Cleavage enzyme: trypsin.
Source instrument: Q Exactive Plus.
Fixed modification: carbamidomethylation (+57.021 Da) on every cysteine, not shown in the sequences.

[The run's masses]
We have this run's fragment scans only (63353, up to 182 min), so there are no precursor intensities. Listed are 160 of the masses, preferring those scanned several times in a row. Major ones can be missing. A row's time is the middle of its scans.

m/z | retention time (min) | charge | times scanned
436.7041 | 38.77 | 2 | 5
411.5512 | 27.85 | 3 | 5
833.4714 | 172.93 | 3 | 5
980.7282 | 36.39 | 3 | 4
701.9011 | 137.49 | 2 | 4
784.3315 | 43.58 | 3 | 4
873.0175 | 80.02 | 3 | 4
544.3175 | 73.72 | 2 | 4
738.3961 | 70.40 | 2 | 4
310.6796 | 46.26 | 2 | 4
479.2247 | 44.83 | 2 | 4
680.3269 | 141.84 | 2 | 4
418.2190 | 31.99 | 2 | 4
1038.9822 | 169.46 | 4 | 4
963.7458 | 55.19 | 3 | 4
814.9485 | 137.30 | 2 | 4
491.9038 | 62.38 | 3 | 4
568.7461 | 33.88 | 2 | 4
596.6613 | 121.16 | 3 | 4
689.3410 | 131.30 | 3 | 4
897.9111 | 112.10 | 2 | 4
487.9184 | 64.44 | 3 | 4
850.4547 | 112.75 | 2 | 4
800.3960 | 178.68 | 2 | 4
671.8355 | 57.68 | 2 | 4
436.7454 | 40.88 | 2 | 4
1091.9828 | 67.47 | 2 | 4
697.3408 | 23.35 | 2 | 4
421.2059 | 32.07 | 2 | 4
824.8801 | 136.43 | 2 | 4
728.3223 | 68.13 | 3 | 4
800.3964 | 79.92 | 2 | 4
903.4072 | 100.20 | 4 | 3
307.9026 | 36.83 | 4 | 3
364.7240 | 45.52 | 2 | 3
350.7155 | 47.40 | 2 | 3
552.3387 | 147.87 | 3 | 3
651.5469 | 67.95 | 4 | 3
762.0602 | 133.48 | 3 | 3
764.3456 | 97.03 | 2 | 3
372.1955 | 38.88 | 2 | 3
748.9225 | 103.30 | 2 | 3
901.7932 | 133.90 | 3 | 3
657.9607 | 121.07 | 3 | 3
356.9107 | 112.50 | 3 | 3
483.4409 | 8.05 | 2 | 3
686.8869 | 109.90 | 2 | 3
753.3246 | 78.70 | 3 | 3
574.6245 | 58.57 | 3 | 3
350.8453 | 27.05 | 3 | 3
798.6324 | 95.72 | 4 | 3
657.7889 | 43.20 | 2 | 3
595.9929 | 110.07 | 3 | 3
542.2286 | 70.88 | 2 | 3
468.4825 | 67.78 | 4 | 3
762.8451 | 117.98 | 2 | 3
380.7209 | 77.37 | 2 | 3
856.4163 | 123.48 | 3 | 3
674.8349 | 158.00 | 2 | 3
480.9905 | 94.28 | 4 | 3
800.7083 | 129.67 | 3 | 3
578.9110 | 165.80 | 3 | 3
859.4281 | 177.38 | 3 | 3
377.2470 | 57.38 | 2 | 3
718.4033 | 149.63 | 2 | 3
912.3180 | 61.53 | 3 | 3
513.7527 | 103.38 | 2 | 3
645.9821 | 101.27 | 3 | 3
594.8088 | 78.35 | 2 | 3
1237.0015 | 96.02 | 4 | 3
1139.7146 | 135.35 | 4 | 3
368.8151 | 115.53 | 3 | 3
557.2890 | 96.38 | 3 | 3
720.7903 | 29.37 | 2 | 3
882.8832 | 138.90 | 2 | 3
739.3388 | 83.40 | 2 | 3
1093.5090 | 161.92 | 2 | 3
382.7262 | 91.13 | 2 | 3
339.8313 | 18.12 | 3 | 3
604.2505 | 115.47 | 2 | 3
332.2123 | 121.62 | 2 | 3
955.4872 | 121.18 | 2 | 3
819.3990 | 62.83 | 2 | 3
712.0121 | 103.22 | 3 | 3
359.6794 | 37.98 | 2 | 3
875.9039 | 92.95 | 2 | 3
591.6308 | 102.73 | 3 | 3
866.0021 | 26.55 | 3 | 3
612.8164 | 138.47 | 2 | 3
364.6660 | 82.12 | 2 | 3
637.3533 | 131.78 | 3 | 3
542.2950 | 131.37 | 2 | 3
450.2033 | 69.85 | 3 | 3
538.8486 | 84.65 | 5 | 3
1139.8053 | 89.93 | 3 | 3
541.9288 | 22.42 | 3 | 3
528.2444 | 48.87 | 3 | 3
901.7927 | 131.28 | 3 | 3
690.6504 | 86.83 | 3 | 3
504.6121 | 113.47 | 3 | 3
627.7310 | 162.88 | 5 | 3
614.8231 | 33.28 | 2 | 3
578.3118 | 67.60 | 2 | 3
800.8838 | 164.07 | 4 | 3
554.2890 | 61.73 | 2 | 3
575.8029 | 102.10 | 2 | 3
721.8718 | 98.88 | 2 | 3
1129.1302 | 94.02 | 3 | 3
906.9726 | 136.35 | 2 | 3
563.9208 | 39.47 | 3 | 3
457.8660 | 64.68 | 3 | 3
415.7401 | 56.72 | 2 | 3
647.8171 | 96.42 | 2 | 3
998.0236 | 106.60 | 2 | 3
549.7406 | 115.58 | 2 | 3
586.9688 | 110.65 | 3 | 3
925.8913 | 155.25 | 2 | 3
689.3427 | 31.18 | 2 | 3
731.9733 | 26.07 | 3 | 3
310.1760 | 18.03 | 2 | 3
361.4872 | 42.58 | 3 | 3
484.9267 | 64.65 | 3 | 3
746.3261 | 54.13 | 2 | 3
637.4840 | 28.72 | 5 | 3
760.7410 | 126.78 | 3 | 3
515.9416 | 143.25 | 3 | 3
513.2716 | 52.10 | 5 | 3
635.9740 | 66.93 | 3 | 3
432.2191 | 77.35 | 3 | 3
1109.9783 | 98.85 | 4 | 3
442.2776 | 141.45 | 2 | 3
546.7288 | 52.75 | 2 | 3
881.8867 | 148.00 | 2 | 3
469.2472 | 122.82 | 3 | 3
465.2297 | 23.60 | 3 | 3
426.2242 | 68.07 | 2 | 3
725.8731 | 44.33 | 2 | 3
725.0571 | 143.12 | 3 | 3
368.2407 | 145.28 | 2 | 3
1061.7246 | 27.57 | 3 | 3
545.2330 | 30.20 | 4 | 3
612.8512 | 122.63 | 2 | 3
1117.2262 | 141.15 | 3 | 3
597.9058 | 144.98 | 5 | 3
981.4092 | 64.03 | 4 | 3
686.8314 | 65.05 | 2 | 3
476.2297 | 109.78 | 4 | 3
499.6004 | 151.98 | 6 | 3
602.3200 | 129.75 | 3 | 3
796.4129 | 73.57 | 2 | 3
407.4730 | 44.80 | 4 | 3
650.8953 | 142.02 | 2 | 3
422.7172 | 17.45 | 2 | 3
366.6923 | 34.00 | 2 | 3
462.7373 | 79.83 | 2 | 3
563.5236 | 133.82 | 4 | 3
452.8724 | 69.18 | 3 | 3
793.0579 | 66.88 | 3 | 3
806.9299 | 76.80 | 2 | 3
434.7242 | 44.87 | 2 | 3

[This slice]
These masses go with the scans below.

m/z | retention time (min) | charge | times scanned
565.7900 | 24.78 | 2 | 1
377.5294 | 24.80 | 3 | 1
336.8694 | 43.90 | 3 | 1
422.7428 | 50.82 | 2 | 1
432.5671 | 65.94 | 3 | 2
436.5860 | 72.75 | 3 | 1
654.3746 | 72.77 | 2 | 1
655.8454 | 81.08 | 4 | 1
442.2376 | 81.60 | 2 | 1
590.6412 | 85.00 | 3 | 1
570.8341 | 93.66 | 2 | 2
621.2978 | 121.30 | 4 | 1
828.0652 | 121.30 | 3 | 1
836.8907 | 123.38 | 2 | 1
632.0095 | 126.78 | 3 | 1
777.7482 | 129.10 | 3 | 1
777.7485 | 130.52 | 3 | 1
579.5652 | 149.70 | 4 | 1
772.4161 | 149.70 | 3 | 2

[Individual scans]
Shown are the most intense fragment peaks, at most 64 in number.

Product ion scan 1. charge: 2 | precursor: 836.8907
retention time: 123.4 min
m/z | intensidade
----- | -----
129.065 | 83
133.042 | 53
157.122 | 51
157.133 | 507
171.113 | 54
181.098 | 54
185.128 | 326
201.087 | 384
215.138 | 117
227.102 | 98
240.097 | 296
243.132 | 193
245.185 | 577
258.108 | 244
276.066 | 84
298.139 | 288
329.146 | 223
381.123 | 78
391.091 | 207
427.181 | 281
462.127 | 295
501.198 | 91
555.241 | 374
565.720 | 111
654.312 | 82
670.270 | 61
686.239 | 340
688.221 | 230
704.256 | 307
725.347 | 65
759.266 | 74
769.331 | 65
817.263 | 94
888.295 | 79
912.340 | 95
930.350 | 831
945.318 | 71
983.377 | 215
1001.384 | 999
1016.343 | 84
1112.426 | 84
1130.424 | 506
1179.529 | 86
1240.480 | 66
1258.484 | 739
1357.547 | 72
Call: ELACDDPEAEQVALL
Assignment confidence: very strong, 99%
Peak identities: 133.042 is C(cam) immonium, 157.133 is internal-LA-CO, 171.113 is internal-VA, 185.128 is internal-LA, 201.087 is internal-EA, 215.138 is a2, 227.102 is internal-PE, 240.097 is internal-EQ-H2O, 243.132 is b2, 245.185 is y2, 258.108 is internal-EQ, 276.066 is internal-CD, 298.139 is internal-PEA, 329.146 is internal-AEQ, 391.091 is internal-CDD, 427.181 is internal-PEAE, 462.127 is internal-ACDD, 555.241 is internal-PEAEQ, 686.239 is b6-H2O, 704.256 is b6, 912.340 is b8-H2O, 930.350 is b8, 983.377 is b9-H2O, 1001.384 is b9, 1112.426 is b10-H2O, 1130.424 is b10, 1240.480 is b11-H2O, 1258.484 is b11, 1357.547 is b12

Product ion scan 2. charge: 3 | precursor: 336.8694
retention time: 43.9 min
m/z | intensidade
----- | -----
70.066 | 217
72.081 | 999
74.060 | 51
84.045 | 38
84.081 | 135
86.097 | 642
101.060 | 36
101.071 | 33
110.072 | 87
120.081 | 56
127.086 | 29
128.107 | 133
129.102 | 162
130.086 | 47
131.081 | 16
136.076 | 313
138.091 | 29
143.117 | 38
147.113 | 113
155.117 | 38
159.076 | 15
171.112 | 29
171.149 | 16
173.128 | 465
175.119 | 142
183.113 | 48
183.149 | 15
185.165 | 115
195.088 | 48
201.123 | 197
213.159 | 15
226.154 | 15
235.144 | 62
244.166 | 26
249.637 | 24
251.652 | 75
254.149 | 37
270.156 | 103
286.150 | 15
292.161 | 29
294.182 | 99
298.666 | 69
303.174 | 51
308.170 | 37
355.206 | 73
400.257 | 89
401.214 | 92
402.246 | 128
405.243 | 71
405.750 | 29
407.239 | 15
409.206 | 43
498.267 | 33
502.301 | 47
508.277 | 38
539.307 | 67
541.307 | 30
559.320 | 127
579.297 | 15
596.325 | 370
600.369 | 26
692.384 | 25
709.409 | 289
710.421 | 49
Call: VTVLGHVQR
Assignment confidence: very strong, 99%
Peak identities: 72.081 is V immonium, 74.060 is T immonium, 84.045 is Q-NH3 immonium, 86.097 is L/I immonium, 101.071 is Q immonium, 110.072 is H immonium, 143.117 is internal-LG-CO, 171.112 is internal-LG, 173.128 is a2, 175.119 is y1, 183.113 is b2-H2O, 185.165 is internal-VL-CO, 195.088 is internal-GH, 201.123 is b2, 213.159 is internal-VL, 270.156 is y4^2, 286.150 is y2-NH3, 298.666 is y5^2, 303.174 is y2, 308.170 is internal-LGH, 355.206 is y6^2, 402.246 is y3, 407.239 is internal-VLGH, 539.307 is y4, 579.297 is y5-NH3, 596.325 is y5, 692.384 is y6-NH3, 709.409 is y6

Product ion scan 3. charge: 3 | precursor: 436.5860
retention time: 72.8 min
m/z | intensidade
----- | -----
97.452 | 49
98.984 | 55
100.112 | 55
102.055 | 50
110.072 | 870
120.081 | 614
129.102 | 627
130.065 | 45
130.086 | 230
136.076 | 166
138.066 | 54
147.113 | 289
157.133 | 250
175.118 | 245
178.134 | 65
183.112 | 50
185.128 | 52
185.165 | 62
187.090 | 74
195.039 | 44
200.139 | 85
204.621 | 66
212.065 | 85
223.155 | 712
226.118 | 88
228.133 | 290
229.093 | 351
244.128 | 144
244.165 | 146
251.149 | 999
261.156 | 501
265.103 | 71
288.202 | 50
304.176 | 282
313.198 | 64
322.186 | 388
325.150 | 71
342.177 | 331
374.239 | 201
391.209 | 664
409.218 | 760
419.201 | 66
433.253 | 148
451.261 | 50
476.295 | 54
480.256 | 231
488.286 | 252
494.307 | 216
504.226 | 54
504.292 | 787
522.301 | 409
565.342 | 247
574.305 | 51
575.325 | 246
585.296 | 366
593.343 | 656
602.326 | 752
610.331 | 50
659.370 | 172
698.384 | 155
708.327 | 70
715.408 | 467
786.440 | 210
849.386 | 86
Call: HIASIALNNLNK
Assignment confidence: very strong, 99%
Peak identities: 110.072 is H immonium, 129.102 is y1-H2O, 130.086 is y1-NH3, 147.113 is y1, 157.133 is internal-IA-CO, 185.128 is internal-IA, 200.139 is internal-LN-CO, 223.155 is a2, 228.133 is internal-LN, 229.093 is internal-NN, 244.128 is y2-NH3, 251.149 is b2, 261.156 is y2, 304.176 is b3-H2O, 322.186 is b3, 342.177 is internal-LNN, 374.239 is y3, 391.209 is b4-H2O, 409.218 is b4, 488.286 is y4, 494.307 is a5, 504.292 is b5-H2O, 522.301 is b5, 565.342 is a6, 575.325 is b6-H2O, 585.296 is y5-NH3, 593.343 is b6, 602.326 is y5, 698.384 is y6-NH3, 715.408 is y6, 786.440 is y7

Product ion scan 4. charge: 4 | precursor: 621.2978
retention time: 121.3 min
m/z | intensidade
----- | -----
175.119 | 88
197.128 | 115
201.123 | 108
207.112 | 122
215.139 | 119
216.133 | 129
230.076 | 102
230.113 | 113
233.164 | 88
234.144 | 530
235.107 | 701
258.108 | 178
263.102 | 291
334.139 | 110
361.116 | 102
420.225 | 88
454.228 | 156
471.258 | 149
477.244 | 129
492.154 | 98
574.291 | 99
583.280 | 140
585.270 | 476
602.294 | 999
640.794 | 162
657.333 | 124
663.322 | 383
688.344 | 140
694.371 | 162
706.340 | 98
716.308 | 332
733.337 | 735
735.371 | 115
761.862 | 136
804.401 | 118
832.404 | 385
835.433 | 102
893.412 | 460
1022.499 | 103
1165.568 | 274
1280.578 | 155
Call: KIDNMMVQELDGSKTEWGWSK
Assignment confidence: very strong, 99%
Peak identities: 216.133 is y2-H2O, 230.076 is internal-DN, 230.113 is internal-QE-CO, 234.144 is y2, 258.108 is internal-QE, 361.116 is internal-DNM, 420.225 is y3, 454.228 is b4-NH3, 471.258 is b4, 477.244 is y4, 492.154 is internal-DNMM, 583.280 is y10^2, 585.270 is b5-NH3, 602.294 is b5, 640.794 is y11^2, 663.322 is y5, 688.344 is y12-H2O^2, 716.308 is b6-NH3, 733.337 is b6, 761.862 is y13^2, 832.404 is b7, 893.412 is y7, 1165.568 is y10, 1280.578 is y11

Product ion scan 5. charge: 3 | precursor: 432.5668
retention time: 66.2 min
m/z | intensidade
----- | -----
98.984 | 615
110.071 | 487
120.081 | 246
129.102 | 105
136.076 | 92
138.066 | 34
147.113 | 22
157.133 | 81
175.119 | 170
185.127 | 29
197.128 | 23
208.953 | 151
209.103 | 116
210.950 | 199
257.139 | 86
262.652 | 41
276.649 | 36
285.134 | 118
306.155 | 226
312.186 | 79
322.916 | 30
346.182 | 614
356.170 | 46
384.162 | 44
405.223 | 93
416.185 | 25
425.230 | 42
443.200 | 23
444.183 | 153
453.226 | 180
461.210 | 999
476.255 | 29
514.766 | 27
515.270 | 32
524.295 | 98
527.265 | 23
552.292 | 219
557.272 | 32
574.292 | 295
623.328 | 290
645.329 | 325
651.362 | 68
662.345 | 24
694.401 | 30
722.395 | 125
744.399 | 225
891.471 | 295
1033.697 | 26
Call: VPAHFVALN[Deamidated]GNR
Assignment confidence: very strong, 98%
Peak identities: 110.071 is H immonium, 120.081 is F immonium, 157.133 is internal-AL-CO, 175.119 is y1, 185.127 is internal-AL, 197.128 is b2, 209.103 is internal-AH, 257.139 is internal-HF-CO, 276.649 is b5^2, 285.134 is internal-HF, 306.155 is internal-PAH, 346.182 is y3, 356.170 is internal-AHF, 405.223 is b4, 443.200 is y4-H2O, 444.183 is y4-NH3, 453.226 is internal-PAHF, 461.210 is y4, 514.766 is y9^2, 515.270 is y9^2 iso1, 524.295 is a5, 552.292 is b5, 557.272 is y5-NH3, 574.292 is y5, 623.328 is internal-PAHFVA, 645.329 is y6, 651.362 is b6, 694.401 is a7, 722.395 is b7, 744.399 is y7, 891.471 is y8

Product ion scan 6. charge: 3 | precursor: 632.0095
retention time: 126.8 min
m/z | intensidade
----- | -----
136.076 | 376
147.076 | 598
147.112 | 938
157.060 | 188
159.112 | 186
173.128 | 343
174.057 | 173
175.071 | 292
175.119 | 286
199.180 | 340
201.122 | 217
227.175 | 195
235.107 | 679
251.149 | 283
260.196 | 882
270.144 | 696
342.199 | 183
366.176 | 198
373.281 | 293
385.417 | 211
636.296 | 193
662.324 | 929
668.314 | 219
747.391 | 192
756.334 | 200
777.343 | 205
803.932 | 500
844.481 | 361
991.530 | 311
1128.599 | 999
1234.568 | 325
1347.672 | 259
Call: SSLLDLHHFDQEVILK
Assignment confidence: very strong, 99%
Peak identities: 147.076 is a2, 147.112 is y1, 157.060 is b2-H2O, 173.128 is internal-SL-CO, 175.071 is b2, 199.180 is internal-LL-CO, 201.122 is internal-SL, 227.175 is internal-LL, 251.149 is internal-LH, 260.196 is y2, 270.144 is b3-H2O, 342.199 is internal-LLD, 366.176 is internal-DLH, 373.281 is y3, 747.391 is y12^2, 803.932 is y13^2, 844.481 is y7, 1128.599 is y9

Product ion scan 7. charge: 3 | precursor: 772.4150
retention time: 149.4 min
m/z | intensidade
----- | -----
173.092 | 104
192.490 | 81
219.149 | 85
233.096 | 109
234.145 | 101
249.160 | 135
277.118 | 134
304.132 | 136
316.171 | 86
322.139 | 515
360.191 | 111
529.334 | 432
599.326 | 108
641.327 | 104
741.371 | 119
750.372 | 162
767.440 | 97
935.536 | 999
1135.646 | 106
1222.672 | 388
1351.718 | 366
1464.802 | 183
Call: SAYITMALLESSLPATHPVVSK
Assignment confidence: strong, 90%
Peak identities: 173.092 is internal-AT, 233.096 is internal-TM, 234.145 is y2, 304.132 is b3-H2O, 322.139 is b3, 529.334 is y5, 767.440 is y7, 935.536 is y9, 1135.646 is y11, 1222.672 is y12, 1351.718 is y13, 1464.802 is y14

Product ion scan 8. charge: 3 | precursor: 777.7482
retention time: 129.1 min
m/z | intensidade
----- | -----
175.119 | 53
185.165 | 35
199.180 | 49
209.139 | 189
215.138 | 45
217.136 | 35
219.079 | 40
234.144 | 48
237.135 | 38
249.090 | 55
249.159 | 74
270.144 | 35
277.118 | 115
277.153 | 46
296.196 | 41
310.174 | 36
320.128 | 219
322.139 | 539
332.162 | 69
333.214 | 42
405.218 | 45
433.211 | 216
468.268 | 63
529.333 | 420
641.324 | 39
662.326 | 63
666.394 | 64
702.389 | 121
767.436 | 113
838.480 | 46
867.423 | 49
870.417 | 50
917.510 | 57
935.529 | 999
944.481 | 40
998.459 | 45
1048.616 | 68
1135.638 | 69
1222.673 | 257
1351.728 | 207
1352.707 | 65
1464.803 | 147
Compared with scan 7, this peptide measures about 16.00 Da heavier. Shared peaks include that scan's y2, y5, y7, y9, y11, y12, y13 and y14.
Call: SAYITM[Oxidation]ALLESSLPATHPVVSK
Assignment confidence: very strong, 99%
Peak identities: 215.138 is internal-IT, 219.079 is internal-M[Oxidation]A, 234.144 is y2, 249.090 is internal-TM[Oxidation], 249.159 is internal-YI-CO, 270.144 is internal-PAT, 277.153 is internal-YI, 296.196 is internal-PVV, 320.128 is internal-TM[Oxidation]A, 322.139 is b3, 332.162 is internal-M[Oxidation]AL, 333.214 is y3, 433.211 is internal-ITM[Oxidation]A, 468.268 is y9^2, 529.333 is y5, 666.394 is y6, 767.436 is y7, 838.480 is y8, 867.423 is b8, 917.510 is y9-H2O, 935.529 is y9, 1048.616 is y10, 1135.638 is y11, 1222.673 is y12, 1351.728 is y13, 1464.803 is y14

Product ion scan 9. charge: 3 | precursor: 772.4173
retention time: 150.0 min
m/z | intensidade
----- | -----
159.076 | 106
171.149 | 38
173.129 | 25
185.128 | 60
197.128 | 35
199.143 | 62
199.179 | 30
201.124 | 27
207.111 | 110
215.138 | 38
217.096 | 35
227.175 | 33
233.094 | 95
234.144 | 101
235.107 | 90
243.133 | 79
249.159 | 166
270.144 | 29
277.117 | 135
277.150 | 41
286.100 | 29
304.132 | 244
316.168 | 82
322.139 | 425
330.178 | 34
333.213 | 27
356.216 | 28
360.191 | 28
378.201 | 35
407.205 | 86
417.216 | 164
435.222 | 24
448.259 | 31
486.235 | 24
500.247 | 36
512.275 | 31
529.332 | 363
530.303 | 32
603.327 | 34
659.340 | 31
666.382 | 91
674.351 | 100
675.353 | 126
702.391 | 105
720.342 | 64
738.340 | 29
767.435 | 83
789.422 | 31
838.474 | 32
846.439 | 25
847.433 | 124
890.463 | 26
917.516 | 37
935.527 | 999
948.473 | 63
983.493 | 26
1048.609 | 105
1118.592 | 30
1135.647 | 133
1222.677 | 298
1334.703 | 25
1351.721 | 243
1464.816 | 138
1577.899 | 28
The same precursor as scan 7. The peaks in common include that scan's y2, y5, y7, y9, y11, y12, y13 and y14.
Call: SAYITMALLESSLPATHPVVSK
Assignment confidence: very strong, 99%
Peak identities: 159.076 is b2, 171.149 is internal-VV-CO, 173.129 is internal-SL-CO, 185.128 is internal-AL, 197.128 is internal-PV, 199.143 is internal-VV, 199.179 is internal-LL-CO, 201.124 is internal-SL, 207.111 is internal-AY-CO, 215.138 is internal-IT, 227.175 is internal-LL, 233.094 is internal-TM, 234.144 is y2, 235.107 is internal-AY, 243.133 is internal-LE, 270.144 is internal-PAT, 304.132 is b3-H2O, 316.168 is internal-MAL, 322.139 is b3, 333.213 is y3, 356.216 is internal-LLE, 360.191 is internal-YIT-H2O, 378.201 is internal-YIT, 407.205 is internal-PATH, 417.216 is b4-H2O, 435.222 is b4, 529.332 is y5, 603.327 is y12-NH3^2, 666.382 is y6, 720.342 is b7-H2O, 738.340 is b7, 767.435 is y7, 838.474 is y8, 917.516 is y9-H2O, 935.527 is y9, 1048.609 is y10, 1135.647 is y11, 1222.677 is y12, 1334.703 is y13-NH3, 1351.721 is y13, 1464.816 is y14, 1577.899 is y15

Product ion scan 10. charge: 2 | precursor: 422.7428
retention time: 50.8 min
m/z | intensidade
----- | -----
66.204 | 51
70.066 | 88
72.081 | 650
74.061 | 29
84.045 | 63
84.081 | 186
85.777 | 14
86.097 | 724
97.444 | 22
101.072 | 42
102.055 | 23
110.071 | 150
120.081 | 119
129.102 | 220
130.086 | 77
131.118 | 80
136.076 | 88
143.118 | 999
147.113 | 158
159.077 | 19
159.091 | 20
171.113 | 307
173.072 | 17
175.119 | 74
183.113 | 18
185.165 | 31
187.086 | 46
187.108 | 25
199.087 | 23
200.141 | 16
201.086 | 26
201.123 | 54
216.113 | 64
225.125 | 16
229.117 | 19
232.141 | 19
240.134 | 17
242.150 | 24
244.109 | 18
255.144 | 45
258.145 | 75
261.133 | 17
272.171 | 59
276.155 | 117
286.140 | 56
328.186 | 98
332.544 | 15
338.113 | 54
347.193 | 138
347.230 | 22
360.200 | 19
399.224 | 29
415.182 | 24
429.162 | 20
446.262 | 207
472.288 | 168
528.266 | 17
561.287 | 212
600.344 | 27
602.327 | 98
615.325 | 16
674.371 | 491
Call: AVLDVAEK
Assignment confidence: very strong, 99%
Peak identities: 72.081 is V immonium, 84.045 is E-H2O immonium, 84.081 is K-NH3 immonium, 86.097 is L/I immonium, 102.055 is E immonium, 129.102 is y1-H2O, 130.086 is y1-NH3, 143.118 is a2, 147.113 is y1, 171.113 is b2, 201.086 is internal-AE, 201.123 is internal-LD-CO, 229.117 is internal-LD, 258.145 is y2-H2O, 276.155 is y2, 286.140 is internal-DVA, 328.186 is internal-VLD, 347.193 is y3, 399.224 is b4, 415.182 is internal-DVAE, 446.262 is y4, 561.287 is y5, 674.371 is y6

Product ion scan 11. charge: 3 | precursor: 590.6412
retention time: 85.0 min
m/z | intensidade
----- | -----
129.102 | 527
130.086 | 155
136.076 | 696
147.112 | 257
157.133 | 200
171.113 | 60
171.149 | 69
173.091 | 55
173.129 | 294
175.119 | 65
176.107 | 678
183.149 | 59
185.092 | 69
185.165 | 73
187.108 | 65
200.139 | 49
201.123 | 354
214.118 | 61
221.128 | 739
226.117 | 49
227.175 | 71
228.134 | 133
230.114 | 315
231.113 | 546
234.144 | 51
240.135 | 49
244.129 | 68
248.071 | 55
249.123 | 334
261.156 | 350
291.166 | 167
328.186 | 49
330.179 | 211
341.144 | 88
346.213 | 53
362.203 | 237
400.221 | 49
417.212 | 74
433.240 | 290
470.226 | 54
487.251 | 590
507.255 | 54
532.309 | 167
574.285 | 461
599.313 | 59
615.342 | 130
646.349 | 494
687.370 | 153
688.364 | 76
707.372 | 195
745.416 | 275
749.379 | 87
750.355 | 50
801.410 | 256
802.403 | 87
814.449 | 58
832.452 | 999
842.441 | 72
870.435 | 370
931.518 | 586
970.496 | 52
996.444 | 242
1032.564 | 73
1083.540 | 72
Call: KVTFSSGYVNLSPENK
Assignment confidence: very strong, 99%
Peak identities: 129.102 is y1-H2O, 130.086 is y1-NH3, 136.076 is Y immonium, 147.112 is y1, 244.129 is y4^2, 261.156 is y2, 341.144 is internal-PEN, 470.226 is y4-NH3, 487.251 is y4, 574.285 is y5, 687.370 is y6, 707.372 is b7, 801.410 is y7, 842.441 is a8, 870.435 is b8, 1083.540 is b10

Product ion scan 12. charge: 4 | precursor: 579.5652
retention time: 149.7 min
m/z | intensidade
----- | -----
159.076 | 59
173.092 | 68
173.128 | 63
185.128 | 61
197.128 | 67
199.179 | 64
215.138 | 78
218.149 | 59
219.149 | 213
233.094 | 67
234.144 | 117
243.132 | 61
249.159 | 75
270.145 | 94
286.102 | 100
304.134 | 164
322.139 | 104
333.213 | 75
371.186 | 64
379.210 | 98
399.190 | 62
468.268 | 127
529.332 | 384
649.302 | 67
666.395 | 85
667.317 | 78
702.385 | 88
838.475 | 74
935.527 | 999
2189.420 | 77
Same neutral mass as scan 9, at another charge and at about the same time. Recurring here: that scan's b2, b3, y2, y3, y5, y6, y8 and y9.
Call: SAYITMALLESSLPATHPVVSK
Assignment confidence: strong, 90%
Peak identities: 159.076 is b2, 173.092 is internal-AT, 185.128 is internal-AL, 197.128 is internal-PV, 215.138 is internal-IT, 233.094 is internal-TM, 234.144 is y2, 243.132 is internal-LE, 270.145 is internal-PAT, 304.134 is internal-TMA, 322.139 is b3, 333.213 is y3, 468.268 is y9^2, 529.332 is y5, 649.302 is b6-H2O, 666.395 is y6, 667.317 is b6, 838.475 is y8, 935.527 is y9

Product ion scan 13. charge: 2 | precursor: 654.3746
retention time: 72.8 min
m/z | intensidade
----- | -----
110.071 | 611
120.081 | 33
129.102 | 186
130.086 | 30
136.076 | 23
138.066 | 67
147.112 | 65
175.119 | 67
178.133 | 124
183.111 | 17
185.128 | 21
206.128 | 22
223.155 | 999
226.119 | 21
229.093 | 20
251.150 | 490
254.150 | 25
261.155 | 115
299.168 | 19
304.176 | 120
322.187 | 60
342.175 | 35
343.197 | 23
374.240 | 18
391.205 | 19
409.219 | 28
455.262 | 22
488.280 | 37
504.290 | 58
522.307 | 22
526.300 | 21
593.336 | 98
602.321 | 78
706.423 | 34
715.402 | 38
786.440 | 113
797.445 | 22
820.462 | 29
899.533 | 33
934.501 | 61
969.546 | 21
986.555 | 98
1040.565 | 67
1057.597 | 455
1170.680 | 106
Same neutral mass as scan 3, in a different charge state and at about the same time. Recurring here: scan 3's b6, y1, y2, y3, y4, y5, y6 and y7.
Call: HIASIALNNLNK
Assignment confidence: very strong, 99%
Peak identities: 110.071 is H immonium, 129.102 is y1-H2O, 130.086 is y1-NH3, 147.112 is y1, 185.128 is internal-IA, 223.155 is a2, 229.093 is internal-NN, 251.150 is b2, 261.155 is y2, 299.168 is internal-ALN, 304.176 is b3-H2O, 322.187 is b3, 342.175 is internal-LNN, 343.197 is internal-ASIA, 374.240 is y3, 391.205 is b4-H2O, 409.219 is b4, 455.262 is internal-LNNL, 488.280 is y4, 504.290 is b5-H2O, 522.307 is b5, 593.336 is b6, 602.321 is y5, 706.423 is b7, 715.402 is y6, 786.440 is y7, 820.462 is b8, 899.533 is y8, 934.501 is b9, 969.546 is y9-NH3, 986.555 is y9, 1040.565 is y10-NH3, 1057.597 is y10, 1170.680 is y11

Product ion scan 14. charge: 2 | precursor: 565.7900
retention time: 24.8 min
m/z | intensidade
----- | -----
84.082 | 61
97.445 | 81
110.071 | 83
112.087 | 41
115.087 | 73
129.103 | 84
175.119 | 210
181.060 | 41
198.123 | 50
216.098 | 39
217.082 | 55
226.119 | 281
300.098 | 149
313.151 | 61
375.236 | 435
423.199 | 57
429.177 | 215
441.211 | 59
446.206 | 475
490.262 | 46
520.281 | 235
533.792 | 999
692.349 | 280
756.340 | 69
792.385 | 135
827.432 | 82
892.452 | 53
Call: M[Oxidation]RTHVDSLR
Assignment confidence: very strong, 98%
Peak identities: 110.071 is H immonium, 112.087 is R-NH3 immonium, 175.119 is y1, 375.236 is y3, 490.262 is y4, 533.792 is precursor-CH4SO^2, 692.349 is b6-CH4SO, 756.340 is b6, 827.432 is y7

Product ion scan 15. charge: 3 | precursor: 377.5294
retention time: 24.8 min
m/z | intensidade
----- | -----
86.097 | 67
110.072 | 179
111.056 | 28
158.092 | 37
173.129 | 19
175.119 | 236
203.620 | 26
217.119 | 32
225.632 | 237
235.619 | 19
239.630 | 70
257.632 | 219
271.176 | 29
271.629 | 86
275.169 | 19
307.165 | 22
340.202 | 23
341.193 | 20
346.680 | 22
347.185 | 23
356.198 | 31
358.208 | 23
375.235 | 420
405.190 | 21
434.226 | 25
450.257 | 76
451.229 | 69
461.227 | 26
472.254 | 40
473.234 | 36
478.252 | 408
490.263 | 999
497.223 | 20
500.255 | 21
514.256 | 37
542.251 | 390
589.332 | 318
Same neutral mass as scan 14, at another charge and at about the same time. Recurring here: that scan's y1, y3 and y4.
Call: M[Oxidation]RTHVDSLR
Assignment confidence: very strong, 99%
Peak identities: 86.097 is L/I immonium, 110.072 is H immonium, 158.092 is y1-NH3, 175.119 is y1, 271.176 is y2-NH3, 271.629 is b4^2, 341.193 is b3-CH4SO, 356.198 is precursor-CH4SO^3, 358.208 is y3-NH3, 375.235 is y3, 405.190 is b3, 472.254 is y4-H2O, 473.234 is y4-NH3, 478.252 is b4-CH4SO, 490.263 is y4, 514.256 is a4, 542.251 is b4, 589.332 is y5

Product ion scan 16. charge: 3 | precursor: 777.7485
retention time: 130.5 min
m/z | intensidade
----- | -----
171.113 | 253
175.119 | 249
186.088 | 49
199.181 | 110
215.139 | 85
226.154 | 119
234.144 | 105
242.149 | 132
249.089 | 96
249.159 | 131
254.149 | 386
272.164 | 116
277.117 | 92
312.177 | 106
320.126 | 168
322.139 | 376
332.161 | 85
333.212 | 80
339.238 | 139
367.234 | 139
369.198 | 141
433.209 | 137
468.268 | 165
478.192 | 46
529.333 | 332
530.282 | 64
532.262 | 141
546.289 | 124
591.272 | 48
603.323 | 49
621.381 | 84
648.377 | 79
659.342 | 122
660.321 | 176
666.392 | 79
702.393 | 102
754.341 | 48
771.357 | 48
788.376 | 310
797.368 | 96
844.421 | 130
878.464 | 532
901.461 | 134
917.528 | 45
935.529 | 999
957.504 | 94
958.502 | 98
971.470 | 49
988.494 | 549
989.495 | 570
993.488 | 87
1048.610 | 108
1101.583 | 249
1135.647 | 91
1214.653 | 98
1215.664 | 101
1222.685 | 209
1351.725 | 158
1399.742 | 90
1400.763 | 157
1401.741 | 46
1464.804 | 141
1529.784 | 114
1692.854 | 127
The same precursor as scan 8. The peaks in common include scan 8's y6, y9, y9^2, y10, y11, y12, y13 and y14.
Call: SAYITM[Oxidation]ALLESSLPATHPVVSK
Assignment confidence: very strong, 99%
Peak identities: 234.144 is y2, 320.126 is internal-TM[Oxidation]A, 322.139 is b3, 332.161 is internal-M[Oxidation]AL, 333.212 is y3, 433.209 is internal-ITM[Oxidation]A, 468.268 is y9^2, 529.333 is y5, 603.323 is y12-NH3^2, 648.377 is y6-H2O, 666.392 is y6, 754.341 is b7, 935.529 is y9, 1048.610 is y10, 1135.647 is y11, 1222.685 is y12, 1351.725 is y13, 1464.804 is y14

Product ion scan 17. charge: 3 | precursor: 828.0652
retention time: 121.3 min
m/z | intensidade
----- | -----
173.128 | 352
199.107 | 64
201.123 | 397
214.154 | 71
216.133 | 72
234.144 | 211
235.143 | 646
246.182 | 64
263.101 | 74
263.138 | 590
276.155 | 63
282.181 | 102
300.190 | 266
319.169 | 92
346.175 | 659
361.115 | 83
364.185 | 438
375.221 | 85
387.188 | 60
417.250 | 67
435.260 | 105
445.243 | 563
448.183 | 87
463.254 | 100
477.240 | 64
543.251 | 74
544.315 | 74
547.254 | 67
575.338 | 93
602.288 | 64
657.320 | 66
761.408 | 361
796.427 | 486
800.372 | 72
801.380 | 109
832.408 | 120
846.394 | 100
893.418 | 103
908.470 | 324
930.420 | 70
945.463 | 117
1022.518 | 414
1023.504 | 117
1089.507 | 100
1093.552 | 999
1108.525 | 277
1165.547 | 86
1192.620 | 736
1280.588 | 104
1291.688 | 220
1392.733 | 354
The same neutral mass as scan 4, at another charge and at about the same time. Recurring here: that scan's b5, b7, y2, y4, y7, y10 and y11.
Call: KIDNMMVQELDGSKTEWGWSK
Assignment confidence: strong, 90%
Peak identities: 216.133 is y2-H2O, 234.144 is y2, 477.240 is y4, 602.288 is b5, 832.408 is b7, 893.418 is y7, 1089.507 is b9, 1108.525 is y9, 1165.547 is y10, 1280.588 is y11

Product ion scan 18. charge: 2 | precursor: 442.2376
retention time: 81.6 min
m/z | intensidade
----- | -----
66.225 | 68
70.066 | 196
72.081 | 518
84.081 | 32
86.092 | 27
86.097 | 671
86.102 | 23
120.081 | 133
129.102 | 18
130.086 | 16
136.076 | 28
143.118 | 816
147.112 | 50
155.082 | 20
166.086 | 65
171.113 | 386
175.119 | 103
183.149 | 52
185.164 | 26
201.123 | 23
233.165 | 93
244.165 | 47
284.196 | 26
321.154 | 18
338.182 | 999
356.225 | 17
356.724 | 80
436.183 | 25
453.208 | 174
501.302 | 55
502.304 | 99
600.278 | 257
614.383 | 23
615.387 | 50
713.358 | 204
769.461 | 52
Call: AVLFN[Deamidated]YR
Assignment confidence: very strong, 99%
Peak identities: 72.081 is V immonium, 86.097 is L/I immonium, 120.081 is F immonium, 136.076 is Y immonium, 143.118 is a2, 171.113 is b2, 175.119 is y1, 284.196 is b3, 321.154 is y2-NH3, 338.182 is y2, 436.183 is y3-NH3, 453.208 is y3, 600.278 is y4, 713.358 is y5

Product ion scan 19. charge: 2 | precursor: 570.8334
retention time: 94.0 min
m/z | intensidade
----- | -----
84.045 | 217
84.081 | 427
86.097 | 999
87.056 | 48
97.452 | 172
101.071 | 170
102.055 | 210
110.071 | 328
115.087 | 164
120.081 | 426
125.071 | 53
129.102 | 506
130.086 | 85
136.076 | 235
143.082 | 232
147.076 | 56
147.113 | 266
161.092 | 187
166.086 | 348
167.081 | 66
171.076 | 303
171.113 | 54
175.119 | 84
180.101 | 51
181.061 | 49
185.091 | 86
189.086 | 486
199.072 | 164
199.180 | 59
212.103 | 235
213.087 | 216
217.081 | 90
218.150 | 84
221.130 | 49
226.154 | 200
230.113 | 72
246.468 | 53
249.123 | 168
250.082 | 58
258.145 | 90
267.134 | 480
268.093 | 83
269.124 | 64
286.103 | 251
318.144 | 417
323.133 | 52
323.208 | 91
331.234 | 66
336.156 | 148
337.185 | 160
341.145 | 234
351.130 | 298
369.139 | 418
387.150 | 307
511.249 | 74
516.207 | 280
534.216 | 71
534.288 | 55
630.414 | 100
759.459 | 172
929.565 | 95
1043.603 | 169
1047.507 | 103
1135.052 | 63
Call: PNGLEVSIIAK
Assignment confidence: strong, 95%
Peak identities: 84.045 is E-H2O immonium, 84.081 is K-NH3 immonium, 86.097 is L/I immonium, 87.056 is N immonium, 102.055 is E immonium, 129.102 is y1-H2O, 130.086 is y1-NH3, 147.113 is y1, 212.103 is b2, 218.150 is y2, 269.124 is b3, 331.234 is y3, 511.249 is b5, 630.414 is y6, 759.459 is y7, 929.565 is y9, 1043.603 is y10

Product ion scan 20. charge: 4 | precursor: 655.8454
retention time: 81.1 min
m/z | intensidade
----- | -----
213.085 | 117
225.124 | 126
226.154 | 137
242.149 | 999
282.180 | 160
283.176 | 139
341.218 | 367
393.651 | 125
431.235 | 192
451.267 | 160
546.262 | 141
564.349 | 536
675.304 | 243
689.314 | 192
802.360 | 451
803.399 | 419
Call: LQVLGPKPALPEGTEDTAKEDAANR
Assignment confidence: strong, 90%
Peak identities: 225.124 is b2-NH3, 226.154 is internal-PK, 242.149 is b2, 282.180 is internal-PAL, 283.176 is internal-GPK, 341.218 is b3, 431.235 is y4, 546.262 is y5, 675.304 is y6, 689.314 is y13^2, 802.360 is y15^2, 803.399 is y7

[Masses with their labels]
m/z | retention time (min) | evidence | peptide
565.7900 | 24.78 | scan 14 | M[Oxidation]RTHVDSLR
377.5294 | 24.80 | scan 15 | M[Oxidation]RTHVDSLR
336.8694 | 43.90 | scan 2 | VTVLGHVQR
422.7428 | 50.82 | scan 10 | AVLDVAEK
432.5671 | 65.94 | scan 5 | VPAHFVALN[Deamidated]GNR
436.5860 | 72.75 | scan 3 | HIASIALNNLNK
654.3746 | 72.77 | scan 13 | HIASIALNNLNK
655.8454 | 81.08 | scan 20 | LQVLGPKPALPEGTEDTAKEDAANR
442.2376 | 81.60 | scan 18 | AVLFN[Deamidated]YR
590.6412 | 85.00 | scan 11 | KVTFSSGYVNLSPENK
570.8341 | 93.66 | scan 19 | PNGLEVSIIAK
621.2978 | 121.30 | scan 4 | KIDNMMVQELDGSKTEWGWSK
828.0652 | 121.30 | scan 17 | KIDNMMVQELDGSKTEWGWSK
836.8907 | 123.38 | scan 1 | ELACDDPEAEQVALL
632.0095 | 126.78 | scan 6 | SSLLDLHHFDQEVILK
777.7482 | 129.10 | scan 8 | SAYITM[Oxidation]ALLESSLPATHPVVSK
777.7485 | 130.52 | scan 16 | SAYITM[Oxidation]ALLESSLPATHPVVSK
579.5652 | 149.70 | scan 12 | SAYITMALLESSLPATHPVVSK
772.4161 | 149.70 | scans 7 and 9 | SAYITMALLESSLPATHPVVSK